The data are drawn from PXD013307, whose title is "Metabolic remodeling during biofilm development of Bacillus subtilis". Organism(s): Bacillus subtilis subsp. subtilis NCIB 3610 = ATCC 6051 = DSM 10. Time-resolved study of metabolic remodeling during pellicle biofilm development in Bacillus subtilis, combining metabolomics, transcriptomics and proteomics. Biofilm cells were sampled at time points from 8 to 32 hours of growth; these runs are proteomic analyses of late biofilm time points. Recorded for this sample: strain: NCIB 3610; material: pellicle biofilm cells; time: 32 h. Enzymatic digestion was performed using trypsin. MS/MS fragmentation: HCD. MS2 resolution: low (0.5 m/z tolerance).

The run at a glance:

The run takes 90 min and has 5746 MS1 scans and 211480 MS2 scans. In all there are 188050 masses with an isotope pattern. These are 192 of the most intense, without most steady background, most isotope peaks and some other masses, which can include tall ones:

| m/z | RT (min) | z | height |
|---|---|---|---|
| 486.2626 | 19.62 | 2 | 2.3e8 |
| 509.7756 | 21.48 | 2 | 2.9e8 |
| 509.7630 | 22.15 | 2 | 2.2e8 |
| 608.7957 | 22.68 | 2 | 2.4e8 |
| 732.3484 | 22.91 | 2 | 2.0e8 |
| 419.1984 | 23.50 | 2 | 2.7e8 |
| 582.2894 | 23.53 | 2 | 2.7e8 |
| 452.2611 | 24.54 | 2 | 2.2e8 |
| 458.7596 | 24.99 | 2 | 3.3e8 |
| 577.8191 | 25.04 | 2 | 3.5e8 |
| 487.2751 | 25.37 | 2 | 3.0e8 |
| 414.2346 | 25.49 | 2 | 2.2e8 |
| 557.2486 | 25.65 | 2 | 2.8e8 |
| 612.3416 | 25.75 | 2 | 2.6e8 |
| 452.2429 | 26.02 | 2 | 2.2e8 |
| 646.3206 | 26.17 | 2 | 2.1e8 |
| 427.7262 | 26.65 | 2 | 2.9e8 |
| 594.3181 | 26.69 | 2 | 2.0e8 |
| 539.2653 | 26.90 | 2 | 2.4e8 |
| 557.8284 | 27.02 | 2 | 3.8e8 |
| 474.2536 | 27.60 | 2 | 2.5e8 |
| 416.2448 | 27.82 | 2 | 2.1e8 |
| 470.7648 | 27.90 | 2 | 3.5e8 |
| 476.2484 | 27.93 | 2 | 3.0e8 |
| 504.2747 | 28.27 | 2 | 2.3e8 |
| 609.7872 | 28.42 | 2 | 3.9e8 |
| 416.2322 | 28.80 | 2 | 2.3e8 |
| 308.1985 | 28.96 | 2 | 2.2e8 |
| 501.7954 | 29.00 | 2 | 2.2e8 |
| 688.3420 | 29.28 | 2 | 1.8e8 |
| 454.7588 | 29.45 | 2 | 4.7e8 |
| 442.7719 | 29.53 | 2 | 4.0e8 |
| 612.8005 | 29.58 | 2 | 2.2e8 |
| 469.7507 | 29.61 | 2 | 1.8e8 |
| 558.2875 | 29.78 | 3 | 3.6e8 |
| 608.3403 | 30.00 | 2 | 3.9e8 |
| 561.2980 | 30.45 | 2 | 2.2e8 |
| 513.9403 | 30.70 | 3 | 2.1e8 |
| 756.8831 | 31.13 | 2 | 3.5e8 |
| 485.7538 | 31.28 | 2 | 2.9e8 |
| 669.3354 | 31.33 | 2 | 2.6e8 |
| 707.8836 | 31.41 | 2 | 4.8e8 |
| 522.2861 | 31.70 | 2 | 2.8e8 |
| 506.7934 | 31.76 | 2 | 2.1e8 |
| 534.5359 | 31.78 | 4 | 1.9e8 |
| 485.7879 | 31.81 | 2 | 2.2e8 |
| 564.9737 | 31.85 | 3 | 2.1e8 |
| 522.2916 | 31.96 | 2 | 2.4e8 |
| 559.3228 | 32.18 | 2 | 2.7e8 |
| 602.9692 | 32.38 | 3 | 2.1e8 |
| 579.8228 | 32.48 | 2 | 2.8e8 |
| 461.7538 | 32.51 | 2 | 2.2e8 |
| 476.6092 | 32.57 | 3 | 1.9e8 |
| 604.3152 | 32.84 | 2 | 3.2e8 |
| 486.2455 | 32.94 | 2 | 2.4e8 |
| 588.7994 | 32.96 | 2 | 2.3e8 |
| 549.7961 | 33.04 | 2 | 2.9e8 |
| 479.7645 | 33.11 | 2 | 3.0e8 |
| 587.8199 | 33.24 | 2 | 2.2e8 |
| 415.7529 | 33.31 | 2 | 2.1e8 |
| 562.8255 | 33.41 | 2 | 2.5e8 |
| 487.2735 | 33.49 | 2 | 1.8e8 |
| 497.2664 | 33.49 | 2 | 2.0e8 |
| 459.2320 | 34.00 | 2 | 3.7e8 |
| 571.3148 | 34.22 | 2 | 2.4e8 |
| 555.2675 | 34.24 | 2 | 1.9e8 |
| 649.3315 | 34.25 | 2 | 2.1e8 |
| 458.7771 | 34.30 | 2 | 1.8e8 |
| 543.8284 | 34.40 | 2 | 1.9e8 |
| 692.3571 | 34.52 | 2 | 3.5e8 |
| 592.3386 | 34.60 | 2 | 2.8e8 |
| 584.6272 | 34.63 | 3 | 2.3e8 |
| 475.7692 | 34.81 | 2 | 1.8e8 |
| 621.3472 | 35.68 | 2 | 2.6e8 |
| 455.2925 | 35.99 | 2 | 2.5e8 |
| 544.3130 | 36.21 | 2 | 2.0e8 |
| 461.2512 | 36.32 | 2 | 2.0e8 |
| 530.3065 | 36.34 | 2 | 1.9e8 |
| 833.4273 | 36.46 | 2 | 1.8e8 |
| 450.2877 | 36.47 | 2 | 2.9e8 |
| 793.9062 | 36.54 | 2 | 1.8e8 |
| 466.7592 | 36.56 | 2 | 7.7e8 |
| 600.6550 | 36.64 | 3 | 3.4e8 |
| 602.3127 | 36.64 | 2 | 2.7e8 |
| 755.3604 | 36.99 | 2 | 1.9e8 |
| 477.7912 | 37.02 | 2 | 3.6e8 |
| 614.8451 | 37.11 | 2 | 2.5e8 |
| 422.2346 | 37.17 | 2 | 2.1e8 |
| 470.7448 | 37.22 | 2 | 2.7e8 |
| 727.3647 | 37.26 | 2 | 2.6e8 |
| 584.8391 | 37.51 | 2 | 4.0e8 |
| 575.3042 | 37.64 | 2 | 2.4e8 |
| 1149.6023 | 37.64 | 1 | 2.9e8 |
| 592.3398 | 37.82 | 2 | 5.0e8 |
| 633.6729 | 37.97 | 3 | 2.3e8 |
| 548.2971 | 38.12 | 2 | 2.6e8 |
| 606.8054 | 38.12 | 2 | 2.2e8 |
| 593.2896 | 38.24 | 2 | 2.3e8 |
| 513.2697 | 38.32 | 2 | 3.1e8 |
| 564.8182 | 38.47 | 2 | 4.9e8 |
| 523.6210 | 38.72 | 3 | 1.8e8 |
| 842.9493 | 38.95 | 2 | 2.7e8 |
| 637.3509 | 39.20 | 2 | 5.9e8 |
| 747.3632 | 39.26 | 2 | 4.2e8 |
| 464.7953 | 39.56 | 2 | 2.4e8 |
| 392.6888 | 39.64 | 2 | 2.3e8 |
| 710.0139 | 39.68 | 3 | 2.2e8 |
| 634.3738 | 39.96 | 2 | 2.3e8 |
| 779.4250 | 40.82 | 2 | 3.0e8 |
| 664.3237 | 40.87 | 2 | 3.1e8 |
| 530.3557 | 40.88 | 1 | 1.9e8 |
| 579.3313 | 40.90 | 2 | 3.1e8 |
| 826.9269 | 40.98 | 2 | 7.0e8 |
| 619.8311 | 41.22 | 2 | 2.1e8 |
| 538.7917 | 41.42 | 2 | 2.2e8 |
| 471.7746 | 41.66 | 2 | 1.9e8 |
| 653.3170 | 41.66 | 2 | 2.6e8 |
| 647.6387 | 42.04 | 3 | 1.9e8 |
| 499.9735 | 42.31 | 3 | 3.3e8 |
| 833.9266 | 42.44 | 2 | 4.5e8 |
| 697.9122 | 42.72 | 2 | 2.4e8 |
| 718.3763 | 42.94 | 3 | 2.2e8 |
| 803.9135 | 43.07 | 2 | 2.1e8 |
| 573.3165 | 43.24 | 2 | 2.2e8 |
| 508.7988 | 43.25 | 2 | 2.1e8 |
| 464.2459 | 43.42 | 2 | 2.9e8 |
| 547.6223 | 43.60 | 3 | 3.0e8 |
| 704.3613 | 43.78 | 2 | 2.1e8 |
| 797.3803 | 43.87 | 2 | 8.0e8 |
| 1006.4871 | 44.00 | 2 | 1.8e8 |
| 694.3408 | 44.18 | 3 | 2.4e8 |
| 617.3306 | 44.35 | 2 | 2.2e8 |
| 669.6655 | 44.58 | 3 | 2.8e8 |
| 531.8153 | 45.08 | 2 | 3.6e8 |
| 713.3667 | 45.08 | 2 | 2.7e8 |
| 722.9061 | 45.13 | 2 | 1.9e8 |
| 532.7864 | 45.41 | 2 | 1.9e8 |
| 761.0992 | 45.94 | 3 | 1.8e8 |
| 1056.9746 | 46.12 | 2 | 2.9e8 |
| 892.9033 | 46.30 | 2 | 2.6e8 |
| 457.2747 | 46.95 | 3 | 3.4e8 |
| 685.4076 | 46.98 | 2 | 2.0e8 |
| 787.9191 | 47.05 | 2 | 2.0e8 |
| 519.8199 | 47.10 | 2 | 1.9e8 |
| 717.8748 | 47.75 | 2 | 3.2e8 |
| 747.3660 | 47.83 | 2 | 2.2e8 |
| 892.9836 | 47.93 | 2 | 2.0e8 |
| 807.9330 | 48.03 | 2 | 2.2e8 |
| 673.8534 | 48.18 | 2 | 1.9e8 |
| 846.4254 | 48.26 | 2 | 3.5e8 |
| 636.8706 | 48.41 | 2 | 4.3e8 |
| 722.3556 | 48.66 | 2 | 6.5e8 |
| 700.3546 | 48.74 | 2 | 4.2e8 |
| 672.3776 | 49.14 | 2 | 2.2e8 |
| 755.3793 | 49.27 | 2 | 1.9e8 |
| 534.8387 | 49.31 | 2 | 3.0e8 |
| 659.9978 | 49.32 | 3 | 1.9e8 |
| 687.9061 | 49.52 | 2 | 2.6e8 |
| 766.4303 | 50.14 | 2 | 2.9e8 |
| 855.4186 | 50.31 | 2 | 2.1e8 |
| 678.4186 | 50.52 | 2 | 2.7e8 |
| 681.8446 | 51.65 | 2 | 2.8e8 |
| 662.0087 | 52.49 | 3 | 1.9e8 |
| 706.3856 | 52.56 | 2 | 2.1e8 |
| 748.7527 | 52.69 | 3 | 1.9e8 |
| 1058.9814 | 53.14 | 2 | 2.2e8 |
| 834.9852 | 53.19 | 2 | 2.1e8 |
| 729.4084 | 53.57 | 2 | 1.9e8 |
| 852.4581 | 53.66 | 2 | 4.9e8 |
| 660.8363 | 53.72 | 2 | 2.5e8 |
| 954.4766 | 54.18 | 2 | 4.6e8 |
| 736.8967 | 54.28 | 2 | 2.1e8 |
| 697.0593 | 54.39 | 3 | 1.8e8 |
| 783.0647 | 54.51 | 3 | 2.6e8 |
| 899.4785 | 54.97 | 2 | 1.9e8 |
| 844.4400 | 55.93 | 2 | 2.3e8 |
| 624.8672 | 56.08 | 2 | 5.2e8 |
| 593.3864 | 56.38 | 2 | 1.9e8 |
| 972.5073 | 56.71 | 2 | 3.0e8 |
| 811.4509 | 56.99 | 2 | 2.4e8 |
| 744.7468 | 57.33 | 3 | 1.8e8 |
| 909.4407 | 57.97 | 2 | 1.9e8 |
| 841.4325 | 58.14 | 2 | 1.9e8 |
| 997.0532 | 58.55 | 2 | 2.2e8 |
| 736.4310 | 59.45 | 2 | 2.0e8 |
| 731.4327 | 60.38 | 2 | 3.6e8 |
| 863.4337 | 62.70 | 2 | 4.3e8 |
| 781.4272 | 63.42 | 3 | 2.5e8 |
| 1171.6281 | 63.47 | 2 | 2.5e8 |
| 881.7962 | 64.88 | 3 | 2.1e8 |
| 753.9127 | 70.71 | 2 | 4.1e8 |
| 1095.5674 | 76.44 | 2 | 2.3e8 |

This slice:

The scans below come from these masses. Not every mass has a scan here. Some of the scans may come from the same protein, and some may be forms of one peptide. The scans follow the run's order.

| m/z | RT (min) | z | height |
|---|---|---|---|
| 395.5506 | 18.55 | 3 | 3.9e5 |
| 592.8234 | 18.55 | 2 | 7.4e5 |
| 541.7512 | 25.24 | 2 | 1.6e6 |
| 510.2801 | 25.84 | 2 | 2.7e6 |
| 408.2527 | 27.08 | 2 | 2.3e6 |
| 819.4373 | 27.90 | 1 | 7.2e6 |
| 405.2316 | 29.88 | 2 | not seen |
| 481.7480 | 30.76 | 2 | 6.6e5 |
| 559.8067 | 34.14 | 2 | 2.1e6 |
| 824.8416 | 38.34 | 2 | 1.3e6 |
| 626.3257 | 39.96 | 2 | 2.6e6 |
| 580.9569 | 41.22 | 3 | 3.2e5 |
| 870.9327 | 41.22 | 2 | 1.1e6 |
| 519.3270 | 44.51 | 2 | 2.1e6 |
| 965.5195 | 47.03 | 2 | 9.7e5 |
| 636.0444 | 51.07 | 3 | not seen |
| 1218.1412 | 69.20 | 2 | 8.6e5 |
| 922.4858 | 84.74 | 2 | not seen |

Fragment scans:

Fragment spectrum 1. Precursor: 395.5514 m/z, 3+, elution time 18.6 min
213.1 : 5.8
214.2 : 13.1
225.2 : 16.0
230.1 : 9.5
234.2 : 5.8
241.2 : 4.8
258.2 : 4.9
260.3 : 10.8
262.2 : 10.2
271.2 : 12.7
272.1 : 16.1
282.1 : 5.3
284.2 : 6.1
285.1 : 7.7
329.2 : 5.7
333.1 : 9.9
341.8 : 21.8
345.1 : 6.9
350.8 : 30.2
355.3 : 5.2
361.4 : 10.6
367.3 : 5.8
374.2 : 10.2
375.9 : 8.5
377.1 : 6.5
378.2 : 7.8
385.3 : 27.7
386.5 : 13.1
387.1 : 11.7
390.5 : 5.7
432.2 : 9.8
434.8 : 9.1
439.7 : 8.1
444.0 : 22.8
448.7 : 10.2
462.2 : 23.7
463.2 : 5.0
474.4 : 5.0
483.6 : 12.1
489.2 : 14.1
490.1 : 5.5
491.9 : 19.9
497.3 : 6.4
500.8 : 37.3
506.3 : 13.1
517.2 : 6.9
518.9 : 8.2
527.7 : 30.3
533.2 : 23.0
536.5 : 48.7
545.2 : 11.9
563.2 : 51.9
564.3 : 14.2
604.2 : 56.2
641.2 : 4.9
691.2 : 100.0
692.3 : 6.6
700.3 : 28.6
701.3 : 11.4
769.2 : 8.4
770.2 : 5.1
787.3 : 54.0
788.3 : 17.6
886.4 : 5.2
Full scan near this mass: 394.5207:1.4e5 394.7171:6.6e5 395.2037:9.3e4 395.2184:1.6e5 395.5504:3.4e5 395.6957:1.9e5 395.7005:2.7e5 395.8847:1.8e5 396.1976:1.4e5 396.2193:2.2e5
Peptide matches: {"LANVSHTTVSR": 0.99}
From: Probable HTH-type transcriptional repressor ExuR (exuR, Q9JMQ1)
Assignments:
787.3 y7
563.2 y5
536.5 y10^2
500.8 y9^2
350.8 y6^2
700.3 y6
462.2 y4 or b9^2
444.0 y8^2
788.3 y7 isotope
564.3 y5 isotope
271.2 a3
701.3 y6 isotope
262.2 y2
886.4 y8

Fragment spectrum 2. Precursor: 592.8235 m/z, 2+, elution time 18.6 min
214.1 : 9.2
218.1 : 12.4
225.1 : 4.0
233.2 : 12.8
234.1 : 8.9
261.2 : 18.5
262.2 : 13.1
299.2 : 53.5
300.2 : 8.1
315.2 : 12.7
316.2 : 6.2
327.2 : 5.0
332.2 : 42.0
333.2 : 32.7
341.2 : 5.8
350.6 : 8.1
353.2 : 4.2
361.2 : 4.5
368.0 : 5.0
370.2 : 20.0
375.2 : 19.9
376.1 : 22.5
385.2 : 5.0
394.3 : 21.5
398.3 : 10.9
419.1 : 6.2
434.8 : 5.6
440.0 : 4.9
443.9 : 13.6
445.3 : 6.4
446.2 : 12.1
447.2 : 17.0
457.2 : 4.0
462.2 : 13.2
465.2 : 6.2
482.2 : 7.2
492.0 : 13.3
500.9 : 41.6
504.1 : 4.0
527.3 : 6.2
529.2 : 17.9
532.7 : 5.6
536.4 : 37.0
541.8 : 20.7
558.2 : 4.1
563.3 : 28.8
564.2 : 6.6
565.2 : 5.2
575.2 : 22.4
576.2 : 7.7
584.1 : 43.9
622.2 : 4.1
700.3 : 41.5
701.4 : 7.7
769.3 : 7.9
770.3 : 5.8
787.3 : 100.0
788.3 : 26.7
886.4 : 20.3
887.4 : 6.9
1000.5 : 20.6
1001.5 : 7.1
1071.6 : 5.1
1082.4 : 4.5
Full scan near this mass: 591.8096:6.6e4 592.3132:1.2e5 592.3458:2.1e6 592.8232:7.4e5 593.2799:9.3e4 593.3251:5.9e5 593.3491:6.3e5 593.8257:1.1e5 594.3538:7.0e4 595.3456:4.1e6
The same neutral mass as scan 1, in a different charge state and at about the same time. Recurring here: scan 1's y5, y6, y6^2, y7, y8, y8^2, y9^2 and y10^2.
Peptide matches: {"LANVSHTTVSR": 0.99}
From: Probable HTH-type transcriptional repressor ExuR (exuR, Q9JMQ1)
Assignments:
787.3 y7
299.2 b3
584.1 p-18^2
500.9 y9^2
700.3 y6
536.4 y10^2
563.3 y5
788.3 y7 isotope
394.3 y7^2
1000.5 y9
886.4 y8
370.2 a4
443.9 y8^2
462.2 y4
398.3 b4
350.6 y6^2
769.3 y7-18
701.4 y6 isotope
1001.5 y9 isotope
887.4 y8 isotope
564.2 y5 isotope
445.3 y4-17
1071.6 y10
361.2 y3
622.2 b6
457.2 a5

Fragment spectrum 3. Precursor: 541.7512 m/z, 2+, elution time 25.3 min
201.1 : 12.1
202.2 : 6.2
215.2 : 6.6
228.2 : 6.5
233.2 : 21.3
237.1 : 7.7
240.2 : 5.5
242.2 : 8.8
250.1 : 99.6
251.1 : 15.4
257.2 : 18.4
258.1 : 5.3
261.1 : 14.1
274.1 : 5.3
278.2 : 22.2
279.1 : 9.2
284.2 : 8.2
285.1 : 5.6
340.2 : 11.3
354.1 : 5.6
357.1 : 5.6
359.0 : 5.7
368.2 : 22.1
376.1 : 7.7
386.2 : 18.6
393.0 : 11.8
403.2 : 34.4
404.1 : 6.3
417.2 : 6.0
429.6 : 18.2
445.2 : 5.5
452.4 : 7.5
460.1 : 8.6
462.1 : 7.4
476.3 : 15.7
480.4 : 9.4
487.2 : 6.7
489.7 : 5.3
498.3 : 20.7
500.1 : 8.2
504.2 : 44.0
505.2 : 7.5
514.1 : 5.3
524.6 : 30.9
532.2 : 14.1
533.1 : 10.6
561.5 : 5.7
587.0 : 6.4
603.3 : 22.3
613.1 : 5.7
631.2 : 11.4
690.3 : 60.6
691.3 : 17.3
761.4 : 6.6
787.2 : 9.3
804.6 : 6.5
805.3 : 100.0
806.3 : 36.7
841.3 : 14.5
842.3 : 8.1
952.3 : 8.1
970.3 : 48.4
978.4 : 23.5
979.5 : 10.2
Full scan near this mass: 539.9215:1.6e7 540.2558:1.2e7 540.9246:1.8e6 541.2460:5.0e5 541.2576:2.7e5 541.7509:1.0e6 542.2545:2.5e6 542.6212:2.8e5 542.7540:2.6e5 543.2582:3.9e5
Peptide matches: {"NYDSVTPMR": 0.99}
From: Probable HTH-type transcriptional repressor ExuR (exuR, Q9JMQ1)
Assignments:
805.3 y7
250.1 a2
690.3 y6
504.2 y4
806.3 y7 isotope
403.2 y3
603.3 y5
278.2 b2
386.2 y3-17
691.3 y6 isotope
261.1 b2-17
393.0 b3
376.1 b3-17
505.2 y4 isotope
462.1 b4-18
487.2 y4-17
404.1 y3 isotope

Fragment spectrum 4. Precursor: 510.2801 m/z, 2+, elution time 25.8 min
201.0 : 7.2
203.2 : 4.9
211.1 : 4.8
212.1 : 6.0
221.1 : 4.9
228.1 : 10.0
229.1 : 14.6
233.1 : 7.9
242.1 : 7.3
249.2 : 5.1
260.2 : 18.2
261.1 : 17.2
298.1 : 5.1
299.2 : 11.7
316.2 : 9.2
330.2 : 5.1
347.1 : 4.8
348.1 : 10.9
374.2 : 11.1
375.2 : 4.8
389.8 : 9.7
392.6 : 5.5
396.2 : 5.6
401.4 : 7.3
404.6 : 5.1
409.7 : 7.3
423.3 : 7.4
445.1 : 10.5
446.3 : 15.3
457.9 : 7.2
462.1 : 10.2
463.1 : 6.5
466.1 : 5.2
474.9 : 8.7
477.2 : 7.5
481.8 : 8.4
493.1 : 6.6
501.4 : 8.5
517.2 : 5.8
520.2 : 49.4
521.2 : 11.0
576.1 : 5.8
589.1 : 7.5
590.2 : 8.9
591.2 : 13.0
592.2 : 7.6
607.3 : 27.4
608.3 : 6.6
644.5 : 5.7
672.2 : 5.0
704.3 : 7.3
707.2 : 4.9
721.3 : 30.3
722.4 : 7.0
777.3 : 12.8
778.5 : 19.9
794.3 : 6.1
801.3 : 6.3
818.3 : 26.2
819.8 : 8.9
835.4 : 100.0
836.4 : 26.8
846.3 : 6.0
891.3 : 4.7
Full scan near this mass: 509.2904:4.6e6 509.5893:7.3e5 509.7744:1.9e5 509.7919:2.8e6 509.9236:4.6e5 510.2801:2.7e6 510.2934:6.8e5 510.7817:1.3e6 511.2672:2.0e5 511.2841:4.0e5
Peptide matches: {"ALNNSPYIK": 0.99}
From: Probable HTH-type transcriptional repressor ExuR (exuR, Q9JMQ1)
Assignments:
835.4 y7
520.2 y4
721.3 y6
607.3 y5
836.4 y7 isotope
260.2 y2
299.2 b3
521.2 y4 isotope
474.9 y8^2
501.4 p-18^2
423.3 y3
704.3 y6-17
242.1 y2-18
722.4 y6 isotope
608.3 y5 isotope
396.2 b4-17

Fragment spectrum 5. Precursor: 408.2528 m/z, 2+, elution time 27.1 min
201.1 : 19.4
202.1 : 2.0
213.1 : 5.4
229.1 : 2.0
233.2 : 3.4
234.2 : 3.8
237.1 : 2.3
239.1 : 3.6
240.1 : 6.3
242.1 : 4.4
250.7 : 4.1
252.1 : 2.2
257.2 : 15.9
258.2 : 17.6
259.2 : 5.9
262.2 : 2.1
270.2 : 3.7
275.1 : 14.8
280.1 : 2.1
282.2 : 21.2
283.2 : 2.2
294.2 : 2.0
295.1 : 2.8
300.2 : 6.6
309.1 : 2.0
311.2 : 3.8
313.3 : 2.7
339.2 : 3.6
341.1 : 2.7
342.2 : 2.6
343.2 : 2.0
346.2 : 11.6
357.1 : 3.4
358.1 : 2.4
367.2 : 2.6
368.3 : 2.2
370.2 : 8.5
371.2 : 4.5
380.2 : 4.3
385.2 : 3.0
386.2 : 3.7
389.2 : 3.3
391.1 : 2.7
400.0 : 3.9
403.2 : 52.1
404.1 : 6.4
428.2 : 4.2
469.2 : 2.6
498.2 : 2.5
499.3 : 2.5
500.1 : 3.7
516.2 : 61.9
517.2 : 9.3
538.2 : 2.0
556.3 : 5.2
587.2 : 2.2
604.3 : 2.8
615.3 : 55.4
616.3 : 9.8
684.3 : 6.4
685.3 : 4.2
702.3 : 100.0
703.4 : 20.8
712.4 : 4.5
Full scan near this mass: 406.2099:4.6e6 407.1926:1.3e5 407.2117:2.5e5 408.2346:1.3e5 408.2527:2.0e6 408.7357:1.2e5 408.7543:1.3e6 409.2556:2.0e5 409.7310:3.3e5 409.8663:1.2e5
Peptide matches: {"ISVLGAQK": 0.99}
From: Probable HTH-type transcriptional repressor ExuR (exuR, Q9JMQ1)
Assignments:
702.3 y7
516.2 y5
615.3 y6
403.2 y4
282.2 b3-18
703.4 y7 isotope
201.1 b2
258.2 y2-17
257.2 y2-18
275.1 y2
346.2 y3
616.3 y6 isotope
517.2 y5 isotope
300.2 b3
404.1 y4 isotope
386.2 y4-17
499.3 y5-17

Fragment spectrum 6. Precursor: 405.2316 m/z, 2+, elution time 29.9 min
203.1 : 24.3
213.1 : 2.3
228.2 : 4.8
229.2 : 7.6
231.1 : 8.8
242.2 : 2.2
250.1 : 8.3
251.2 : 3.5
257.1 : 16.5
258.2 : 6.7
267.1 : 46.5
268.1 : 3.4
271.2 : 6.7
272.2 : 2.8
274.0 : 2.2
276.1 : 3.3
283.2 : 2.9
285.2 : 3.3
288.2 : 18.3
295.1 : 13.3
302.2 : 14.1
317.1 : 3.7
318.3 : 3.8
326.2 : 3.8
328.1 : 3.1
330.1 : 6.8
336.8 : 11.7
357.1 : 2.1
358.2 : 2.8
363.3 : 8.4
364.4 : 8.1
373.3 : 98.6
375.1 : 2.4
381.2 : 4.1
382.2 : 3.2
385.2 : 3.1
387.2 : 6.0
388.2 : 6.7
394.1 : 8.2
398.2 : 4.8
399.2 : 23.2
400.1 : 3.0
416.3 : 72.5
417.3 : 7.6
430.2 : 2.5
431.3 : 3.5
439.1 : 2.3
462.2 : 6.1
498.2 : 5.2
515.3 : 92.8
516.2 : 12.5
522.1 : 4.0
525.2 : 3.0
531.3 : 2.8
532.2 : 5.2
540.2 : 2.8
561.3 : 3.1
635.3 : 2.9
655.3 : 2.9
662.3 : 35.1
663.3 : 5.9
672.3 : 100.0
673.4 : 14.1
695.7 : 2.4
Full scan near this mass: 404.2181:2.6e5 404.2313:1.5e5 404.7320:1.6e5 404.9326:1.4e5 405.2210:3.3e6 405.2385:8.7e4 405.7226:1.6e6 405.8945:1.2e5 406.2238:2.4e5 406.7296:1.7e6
Peptide matches: unassigned

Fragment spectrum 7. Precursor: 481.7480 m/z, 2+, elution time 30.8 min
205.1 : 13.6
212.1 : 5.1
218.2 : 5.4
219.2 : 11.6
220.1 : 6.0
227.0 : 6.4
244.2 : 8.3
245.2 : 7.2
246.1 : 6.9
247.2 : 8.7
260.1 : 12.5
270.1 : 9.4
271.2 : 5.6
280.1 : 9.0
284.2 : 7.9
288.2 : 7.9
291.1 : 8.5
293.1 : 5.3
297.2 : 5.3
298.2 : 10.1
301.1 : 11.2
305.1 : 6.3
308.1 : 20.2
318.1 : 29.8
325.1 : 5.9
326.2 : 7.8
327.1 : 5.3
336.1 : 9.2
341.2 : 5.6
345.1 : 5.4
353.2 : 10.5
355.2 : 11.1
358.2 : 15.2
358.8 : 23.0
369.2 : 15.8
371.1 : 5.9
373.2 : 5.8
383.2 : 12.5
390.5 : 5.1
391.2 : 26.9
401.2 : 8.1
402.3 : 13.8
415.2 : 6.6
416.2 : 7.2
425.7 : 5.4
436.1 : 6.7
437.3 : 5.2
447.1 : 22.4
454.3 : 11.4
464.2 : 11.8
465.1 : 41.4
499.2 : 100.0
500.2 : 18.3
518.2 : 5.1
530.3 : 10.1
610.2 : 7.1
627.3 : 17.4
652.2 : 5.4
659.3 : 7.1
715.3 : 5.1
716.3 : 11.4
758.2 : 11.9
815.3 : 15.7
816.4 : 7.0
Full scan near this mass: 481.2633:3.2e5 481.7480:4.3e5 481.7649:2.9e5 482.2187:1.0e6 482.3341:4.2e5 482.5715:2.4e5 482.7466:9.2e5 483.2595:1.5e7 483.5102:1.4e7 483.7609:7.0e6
Peptide matches: {"FGMQPGGIR": 0.99}
From: Putative [ribosomal protein bS18]-alanine N-acetyltransferase (rimI, O05517)
Assignments:
499.2 y5
318.1 b3-18
447.1 b4-17
308.1 a3
500.2 y5 isotope
627.3 y6
815.3 y8
402.3 y4
205.1 b2
758.2 y7
464.2 b4
270.1 y2-18
336.1 b3
288.2 y2
610.2 y6-17
816.4 y8 isotope
436.1 a4
345.1 y3

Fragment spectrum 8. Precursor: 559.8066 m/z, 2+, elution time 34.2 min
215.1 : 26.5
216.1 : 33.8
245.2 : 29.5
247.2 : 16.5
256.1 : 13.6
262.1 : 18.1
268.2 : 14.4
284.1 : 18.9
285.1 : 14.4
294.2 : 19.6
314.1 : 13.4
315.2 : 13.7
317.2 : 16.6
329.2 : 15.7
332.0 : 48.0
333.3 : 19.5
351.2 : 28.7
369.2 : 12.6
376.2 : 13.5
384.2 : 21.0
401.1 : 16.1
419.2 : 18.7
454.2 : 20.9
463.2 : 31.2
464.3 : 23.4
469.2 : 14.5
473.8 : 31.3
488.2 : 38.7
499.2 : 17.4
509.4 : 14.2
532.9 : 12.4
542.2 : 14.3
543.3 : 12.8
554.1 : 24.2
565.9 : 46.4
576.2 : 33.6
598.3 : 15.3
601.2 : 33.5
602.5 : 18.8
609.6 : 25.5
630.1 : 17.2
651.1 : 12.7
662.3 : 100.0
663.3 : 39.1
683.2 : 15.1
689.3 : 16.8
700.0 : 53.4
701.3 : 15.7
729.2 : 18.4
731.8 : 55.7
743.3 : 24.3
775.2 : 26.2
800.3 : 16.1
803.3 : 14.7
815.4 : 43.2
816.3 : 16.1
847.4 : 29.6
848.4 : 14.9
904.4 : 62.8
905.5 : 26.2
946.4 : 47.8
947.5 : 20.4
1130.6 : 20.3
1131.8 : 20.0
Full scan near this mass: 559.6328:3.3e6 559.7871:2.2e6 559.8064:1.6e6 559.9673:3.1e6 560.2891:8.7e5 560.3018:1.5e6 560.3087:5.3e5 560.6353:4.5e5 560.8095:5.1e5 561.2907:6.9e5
Peptide matches: {"TITNILSNDK": 0.90}
From: Probable HTH-type transcriptional repressor ExuR (exuR, Q9JMQ1)
Assignments:
904.4 y8
576.2 y5
463.2 y4
215.1 b2
905.5 y8 isotope
743.3 b7
262.1 y2
689.3 y6
803.3 y7
509.4 y9^2
376.2 y3

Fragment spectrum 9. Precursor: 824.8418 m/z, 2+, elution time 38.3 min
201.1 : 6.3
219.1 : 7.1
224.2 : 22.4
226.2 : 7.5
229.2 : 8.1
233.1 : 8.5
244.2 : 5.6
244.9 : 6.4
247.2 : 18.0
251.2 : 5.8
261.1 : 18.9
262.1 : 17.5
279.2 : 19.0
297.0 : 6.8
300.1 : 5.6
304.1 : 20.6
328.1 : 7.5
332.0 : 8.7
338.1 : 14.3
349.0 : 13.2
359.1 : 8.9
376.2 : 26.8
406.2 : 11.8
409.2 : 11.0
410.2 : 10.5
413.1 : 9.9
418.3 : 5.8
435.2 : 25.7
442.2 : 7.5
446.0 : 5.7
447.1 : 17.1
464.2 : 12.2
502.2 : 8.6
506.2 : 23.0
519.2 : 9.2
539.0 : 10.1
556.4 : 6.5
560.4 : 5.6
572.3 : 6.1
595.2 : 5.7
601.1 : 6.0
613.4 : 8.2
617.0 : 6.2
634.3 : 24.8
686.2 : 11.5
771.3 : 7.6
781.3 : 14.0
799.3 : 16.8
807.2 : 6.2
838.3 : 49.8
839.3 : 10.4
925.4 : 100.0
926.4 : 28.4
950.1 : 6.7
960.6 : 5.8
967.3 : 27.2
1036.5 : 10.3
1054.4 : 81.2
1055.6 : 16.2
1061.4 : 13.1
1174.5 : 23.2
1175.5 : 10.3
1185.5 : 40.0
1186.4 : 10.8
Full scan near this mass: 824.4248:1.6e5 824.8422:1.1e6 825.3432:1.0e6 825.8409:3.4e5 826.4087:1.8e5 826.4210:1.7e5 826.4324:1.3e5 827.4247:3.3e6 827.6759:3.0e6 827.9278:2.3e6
Peptide matches: {"GQYDMESGFQAMER": 0.99}
From: Probable HTH-type transcriptional repressor ExuR (exuR, Q9JMQ1)
Assignments:
925.4 y8
1054.4 y9
838.3 y7
1185.5 y10
926.4 y8 isotope
435.2 y3
634.3 y5
506.2 y4
304.1 y2
447.1 b4-17
1055.6 y9 isotope
781.3 y6
349.0 b3
464.2 b4
1186.4 y10 isotope
839.3 y7 isotope
332.0 b3-17
418.3 y3-17
595.2 b5
446.0 b4-18

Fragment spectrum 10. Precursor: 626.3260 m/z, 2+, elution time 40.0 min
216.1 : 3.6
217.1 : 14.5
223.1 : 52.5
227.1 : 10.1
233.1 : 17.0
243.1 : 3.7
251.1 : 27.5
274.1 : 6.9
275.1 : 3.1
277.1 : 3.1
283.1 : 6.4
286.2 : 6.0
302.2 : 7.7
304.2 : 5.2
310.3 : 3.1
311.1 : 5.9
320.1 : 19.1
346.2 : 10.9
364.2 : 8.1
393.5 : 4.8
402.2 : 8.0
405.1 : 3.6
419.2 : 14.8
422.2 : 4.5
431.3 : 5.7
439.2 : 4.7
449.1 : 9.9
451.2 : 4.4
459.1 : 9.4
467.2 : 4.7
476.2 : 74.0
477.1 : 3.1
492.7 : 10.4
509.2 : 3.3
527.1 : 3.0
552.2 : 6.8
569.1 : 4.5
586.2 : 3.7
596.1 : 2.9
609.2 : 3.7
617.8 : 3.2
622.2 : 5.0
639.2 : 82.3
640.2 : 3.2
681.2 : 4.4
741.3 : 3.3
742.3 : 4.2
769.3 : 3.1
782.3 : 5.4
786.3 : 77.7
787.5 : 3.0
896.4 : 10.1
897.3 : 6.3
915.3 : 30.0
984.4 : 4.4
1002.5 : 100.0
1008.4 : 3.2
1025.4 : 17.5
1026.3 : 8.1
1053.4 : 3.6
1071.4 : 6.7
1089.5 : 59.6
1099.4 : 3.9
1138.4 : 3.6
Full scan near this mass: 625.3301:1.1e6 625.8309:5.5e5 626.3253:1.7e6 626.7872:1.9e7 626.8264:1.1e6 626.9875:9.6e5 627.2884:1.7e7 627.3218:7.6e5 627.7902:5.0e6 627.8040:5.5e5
Peptide matches: {"ILENTEFMVR": 0.90}
From: Probable HTH-type transcriptional repressor ExuR (exuR, Q9JMQ1)
Assignments:
1025.4 y8
896.4 y7
227.1 b2
449.1 y7^2
1026.3 y8 isotope
274.1 y2
552.2 y4
897.3 y7 isotope
782.3 y6
681.2 y5
405.1 y3
1008.4 y8-17

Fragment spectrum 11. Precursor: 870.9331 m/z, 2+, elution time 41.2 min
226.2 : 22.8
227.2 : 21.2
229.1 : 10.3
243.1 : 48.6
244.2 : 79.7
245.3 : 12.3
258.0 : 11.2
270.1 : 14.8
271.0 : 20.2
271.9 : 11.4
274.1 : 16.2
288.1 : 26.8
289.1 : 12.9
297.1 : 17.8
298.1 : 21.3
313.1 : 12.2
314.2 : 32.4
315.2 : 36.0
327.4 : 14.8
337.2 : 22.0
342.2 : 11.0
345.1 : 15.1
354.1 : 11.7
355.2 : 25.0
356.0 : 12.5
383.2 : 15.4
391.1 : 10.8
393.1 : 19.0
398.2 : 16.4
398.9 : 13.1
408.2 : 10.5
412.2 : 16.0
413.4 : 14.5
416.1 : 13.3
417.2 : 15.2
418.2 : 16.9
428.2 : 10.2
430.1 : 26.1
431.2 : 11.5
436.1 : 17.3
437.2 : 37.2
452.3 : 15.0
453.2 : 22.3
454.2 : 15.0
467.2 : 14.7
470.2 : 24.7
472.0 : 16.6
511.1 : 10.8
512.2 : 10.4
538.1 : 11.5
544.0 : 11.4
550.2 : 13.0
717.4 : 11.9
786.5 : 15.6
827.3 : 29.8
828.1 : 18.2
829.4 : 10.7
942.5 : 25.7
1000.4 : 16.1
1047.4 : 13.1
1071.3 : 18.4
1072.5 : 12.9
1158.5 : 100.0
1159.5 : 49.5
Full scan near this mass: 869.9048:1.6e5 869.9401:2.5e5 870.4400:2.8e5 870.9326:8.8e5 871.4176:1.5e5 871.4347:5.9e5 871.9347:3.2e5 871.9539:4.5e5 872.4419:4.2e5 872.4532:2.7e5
Peptide matches: {"GVNQAISEDYNLYVR": 0.99}
From: Probable HTH-type transcriptional repressor ExuR (exuR, Q9JMQ1)
Assignments:
1158.5 y9
1159.5 y9 isotope
243.1 a3
437.2 y3
827.3 y6
942.5 y7
470.2 b5
453.2 b5-17
271.0 b3
828.1 y6 isotope
274.1 y2
550.2 y4

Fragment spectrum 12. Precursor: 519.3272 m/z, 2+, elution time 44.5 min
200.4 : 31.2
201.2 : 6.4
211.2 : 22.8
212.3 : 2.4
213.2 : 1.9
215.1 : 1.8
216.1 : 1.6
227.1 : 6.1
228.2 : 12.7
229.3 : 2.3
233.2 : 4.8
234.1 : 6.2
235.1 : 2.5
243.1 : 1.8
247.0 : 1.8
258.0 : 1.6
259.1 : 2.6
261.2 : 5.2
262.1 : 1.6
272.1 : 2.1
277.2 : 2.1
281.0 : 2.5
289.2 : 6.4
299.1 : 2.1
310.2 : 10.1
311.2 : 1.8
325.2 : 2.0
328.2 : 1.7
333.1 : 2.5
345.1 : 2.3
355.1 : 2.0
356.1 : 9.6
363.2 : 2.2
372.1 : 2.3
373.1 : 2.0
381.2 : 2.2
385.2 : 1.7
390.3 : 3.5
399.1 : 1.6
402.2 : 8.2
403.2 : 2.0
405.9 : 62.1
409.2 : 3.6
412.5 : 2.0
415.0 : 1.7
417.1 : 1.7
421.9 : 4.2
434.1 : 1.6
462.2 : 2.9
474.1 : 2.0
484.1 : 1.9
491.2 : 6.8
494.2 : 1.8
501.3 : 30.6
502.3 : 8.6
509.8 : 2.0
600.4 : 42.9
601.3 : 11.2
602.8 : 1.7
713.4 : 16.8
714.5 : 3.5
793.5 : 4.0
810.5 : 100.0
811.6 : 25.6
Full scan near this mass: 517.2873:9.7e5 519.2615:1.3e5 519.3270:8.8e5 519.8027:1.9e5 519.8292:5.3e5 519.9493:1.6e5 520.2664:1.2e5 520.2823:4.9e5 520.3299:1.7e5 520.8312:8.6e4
Peptide matches: {"NIPLVVLNR": 0.99}
From: Probable HTH-type transcriptional repressor ExuR (exuR, Q9JMQ1)
Assignments:
810.5 y7
405.9 y7^2
600.4 y5
501.3 y4
811.6 y7 isotope
211.2 b2-17
713.4 y6
228.2 b2
601.3 y5 isotope
502.3 y4 isotope
402.2 y3
289.2 y2
793.5 y7-17
714.5 y6 isotope
272.1 y2-17
325.2 b3
403.2 y3 isotope

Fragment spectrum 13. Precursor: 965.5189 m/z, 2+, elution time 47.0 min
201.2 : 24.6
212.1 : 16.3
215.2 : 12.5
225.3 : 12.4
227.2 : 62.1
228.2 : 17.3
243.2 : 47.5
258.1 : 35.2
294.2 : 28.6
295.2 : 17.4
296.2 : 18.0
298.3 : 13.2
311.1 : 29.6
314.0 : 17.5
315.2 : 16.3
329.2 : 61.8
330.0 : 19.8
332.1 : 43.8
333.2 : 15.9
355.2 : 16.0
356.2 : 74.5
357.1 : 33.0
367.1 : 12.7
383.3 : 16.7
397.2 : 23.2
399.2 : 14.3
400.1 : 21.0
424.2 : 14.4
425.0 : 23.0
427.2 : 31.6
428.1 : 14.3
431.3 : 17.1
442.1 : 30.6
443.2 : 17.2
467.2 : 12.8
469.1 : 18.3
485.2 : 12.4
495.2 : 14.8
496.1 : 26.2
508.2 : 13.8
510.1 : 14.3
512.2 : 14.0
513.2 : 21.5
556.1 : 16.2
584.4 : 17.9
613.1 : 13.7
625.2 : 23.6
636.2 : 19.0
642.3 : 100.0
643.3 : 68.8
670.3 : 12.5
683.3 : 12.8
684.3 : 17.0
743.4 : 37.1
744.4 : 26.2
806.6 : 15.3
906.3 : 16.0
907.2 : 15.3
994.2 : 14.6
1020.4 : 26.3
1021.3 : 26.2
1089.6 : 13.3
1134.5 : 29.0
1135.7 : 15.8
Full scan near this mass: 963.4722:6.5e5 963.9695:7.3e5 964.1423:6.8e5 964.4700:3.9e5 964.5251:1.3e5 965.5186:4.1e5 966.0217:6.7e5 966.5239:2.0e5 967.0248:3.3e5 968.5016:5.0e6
Peptide matches: {"ILELAEQLNYTPNVNAK": 0.99}
From: Probable HTH-type transcriptional repressor ExuR (exuR, Q9JMQ1)
Assignments:
642.3 y6
356.2 b3
227.2 b2
332.1 y3
743.4 y7
1020.4 y9
469.1 b4
431.3 y4
906.3 y8

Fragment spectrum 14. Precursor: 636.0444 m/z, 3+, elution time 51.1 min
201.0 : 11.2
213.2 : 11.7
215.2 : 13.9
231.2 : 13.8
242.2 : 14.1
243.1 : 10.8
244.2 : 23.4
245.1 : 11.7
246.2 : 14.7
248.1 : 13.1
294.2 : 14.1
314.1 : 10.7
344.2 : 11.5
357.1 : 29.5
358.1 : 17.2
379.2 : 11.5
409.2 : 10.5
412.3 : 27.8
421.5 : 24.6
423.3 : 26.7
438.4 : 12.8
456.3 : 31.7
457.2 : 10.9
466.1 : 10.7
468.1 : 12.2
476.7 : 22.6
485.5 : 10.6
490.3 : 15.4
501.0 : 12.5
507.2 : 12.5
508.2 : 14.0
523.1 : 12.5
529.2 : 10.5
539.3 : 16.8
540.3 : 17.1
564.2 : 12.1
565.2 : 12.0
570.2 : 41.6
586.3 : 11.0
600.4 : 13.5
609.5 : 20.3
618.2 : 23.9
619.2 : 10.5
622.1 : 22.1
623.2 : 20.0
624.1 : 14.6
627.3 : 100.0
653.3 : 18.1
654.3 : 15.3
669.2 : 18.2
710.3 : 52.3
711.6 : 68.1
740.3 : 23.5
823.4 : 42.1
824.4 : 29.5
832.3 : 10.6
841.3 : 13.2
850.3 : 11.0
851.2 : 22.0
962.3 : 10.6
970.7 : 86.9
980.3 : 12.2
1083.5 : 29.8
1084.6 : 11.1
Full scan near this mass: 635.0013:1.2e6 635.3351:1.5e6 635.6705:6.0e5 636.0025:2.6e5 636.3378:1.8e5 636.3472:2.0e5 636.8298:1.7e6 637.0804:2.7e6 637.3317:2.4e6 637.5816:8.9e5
Peptide matches: unidentified

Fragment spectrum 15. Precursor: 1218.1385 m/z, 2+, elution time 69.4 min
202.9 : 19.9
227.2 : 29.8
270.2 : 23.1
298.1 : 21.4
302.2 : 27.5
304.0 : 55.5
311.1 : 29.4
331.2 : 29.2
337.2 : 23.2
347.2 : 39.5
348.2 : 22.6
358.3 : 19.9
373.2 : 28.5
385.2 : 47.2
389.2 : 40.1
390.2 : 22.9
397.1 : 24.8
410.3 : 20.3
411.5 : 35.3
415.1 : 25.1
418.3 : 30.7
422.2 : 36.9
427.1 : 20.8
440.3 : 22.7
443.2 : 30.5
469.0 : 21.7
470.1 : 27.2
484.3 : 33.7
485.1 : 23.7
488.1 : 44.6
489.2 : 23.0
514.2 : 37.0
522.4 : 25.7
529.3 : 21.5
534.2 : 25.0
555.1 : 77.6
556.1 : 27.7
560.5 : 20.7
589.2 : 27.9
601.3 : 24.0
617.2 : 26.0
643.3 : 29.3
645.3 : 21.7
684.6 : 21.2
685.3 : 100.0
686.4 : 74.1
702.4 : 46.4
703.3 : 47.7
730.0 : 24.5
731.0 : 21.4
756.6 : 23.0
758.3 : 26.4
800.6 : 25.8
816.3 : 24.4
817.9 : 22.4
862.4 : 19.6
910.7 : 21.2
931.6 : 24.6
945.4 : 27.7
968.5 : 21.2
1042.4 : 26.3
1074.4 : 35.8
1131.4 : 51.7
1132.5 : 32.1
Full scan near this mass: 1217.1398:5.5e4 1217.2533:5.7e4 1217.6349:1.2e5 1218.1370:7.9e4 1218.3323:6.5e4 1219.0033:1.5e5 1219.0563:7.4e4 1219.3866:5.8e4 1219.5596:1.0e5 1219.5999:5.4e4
Peptide matches: none found

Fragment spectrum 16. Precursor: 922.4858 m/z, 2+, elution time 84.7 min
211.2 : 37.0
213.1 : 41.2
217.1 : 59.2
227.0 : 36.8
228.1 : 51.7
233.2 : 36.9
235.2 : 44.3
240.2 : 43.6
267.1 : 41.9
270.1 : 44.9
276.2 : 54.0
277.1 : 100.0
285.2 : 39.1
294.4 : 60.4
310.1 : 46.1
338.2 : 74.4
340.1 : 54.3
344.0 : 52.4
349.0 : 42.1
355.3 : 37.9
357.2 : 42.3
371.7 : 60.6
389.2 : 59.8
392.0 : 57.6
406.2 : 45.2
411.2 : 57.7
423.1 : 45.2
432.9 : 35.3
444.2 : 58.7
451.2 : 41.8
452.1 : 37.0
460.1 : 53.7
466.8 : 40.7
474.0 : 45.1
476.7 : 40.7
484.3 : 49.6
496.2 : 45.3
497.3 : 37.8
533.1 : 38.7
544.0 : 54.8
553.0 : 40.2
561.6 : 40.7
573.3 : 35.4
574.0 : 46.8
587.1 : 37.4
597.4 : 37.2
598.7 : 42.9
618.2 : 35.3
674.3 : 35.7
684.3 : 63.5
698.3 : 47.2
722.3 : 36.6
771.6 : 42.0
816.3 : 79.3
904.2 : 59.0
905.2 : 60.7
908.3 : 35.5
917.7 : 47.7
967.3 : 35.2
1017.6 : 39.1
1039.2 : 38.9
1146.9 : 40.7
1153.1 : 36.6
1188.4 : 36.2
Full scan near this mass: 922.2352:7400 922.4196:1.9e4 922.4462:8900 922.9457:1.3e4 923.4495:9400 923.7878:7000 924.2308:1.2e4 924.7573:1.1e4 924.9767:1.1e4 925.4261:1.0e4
Peptide matches: not identified

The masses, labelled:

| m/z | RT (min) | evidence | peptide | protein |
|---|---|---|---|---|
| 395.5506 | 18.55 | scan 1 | LANVSHTTVSR | exuR |
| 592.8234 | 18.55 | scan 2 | LANVSHTTVSR | exuR |
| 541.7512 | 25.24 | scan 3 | NYDSVTPMR | exuR |
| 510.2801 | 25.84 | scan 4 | ALNNSPYIK | exuR |
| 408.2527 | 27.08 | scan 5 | ISVLGAQK | exuR |
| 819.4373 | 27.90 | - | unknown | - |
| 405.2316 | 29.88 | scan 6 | unknown | - |
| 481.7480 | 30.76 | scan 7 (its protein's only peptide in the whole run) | FGMQPGGIR | rimI (rests on one peptide) |
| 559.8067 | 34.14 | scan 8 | TITNILSNDK | exuR |
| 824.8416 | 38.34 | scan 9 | GQYDMESGFQAMER | exuR |
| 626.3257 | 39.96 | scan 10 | ILENTEFMVR | exuR |
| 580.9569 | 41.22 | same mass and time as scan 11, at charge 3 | GVNQAISEDYNLYVR | exuR |
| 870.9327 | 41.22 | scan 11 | GVNQAISEDYNLYVR | exuR |
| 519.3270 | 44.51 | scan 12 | NIPLVVLNR | exuR |
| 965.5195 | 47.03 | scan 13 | ILELAEQLNYTPNVNAK | exuR |
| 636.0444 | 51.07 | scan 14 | unknown | - |
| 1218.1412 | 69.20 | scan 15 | unknown | - |
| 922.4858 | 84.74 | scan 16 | unknown | - |

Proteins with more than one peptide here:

- Scans 1, 2, 3, 4, 5, 8, 9, 10, 11, 12 and 13: 10 peptides of Probable HTH-type transcriptional repressor ExuR (exuR, Q9JMQ1). These scans cover residues 10-29, 36-52, 84-98, 105-113, 137-145, 151-160, 216-229, 294-301 and 316-325 of its 333 residues.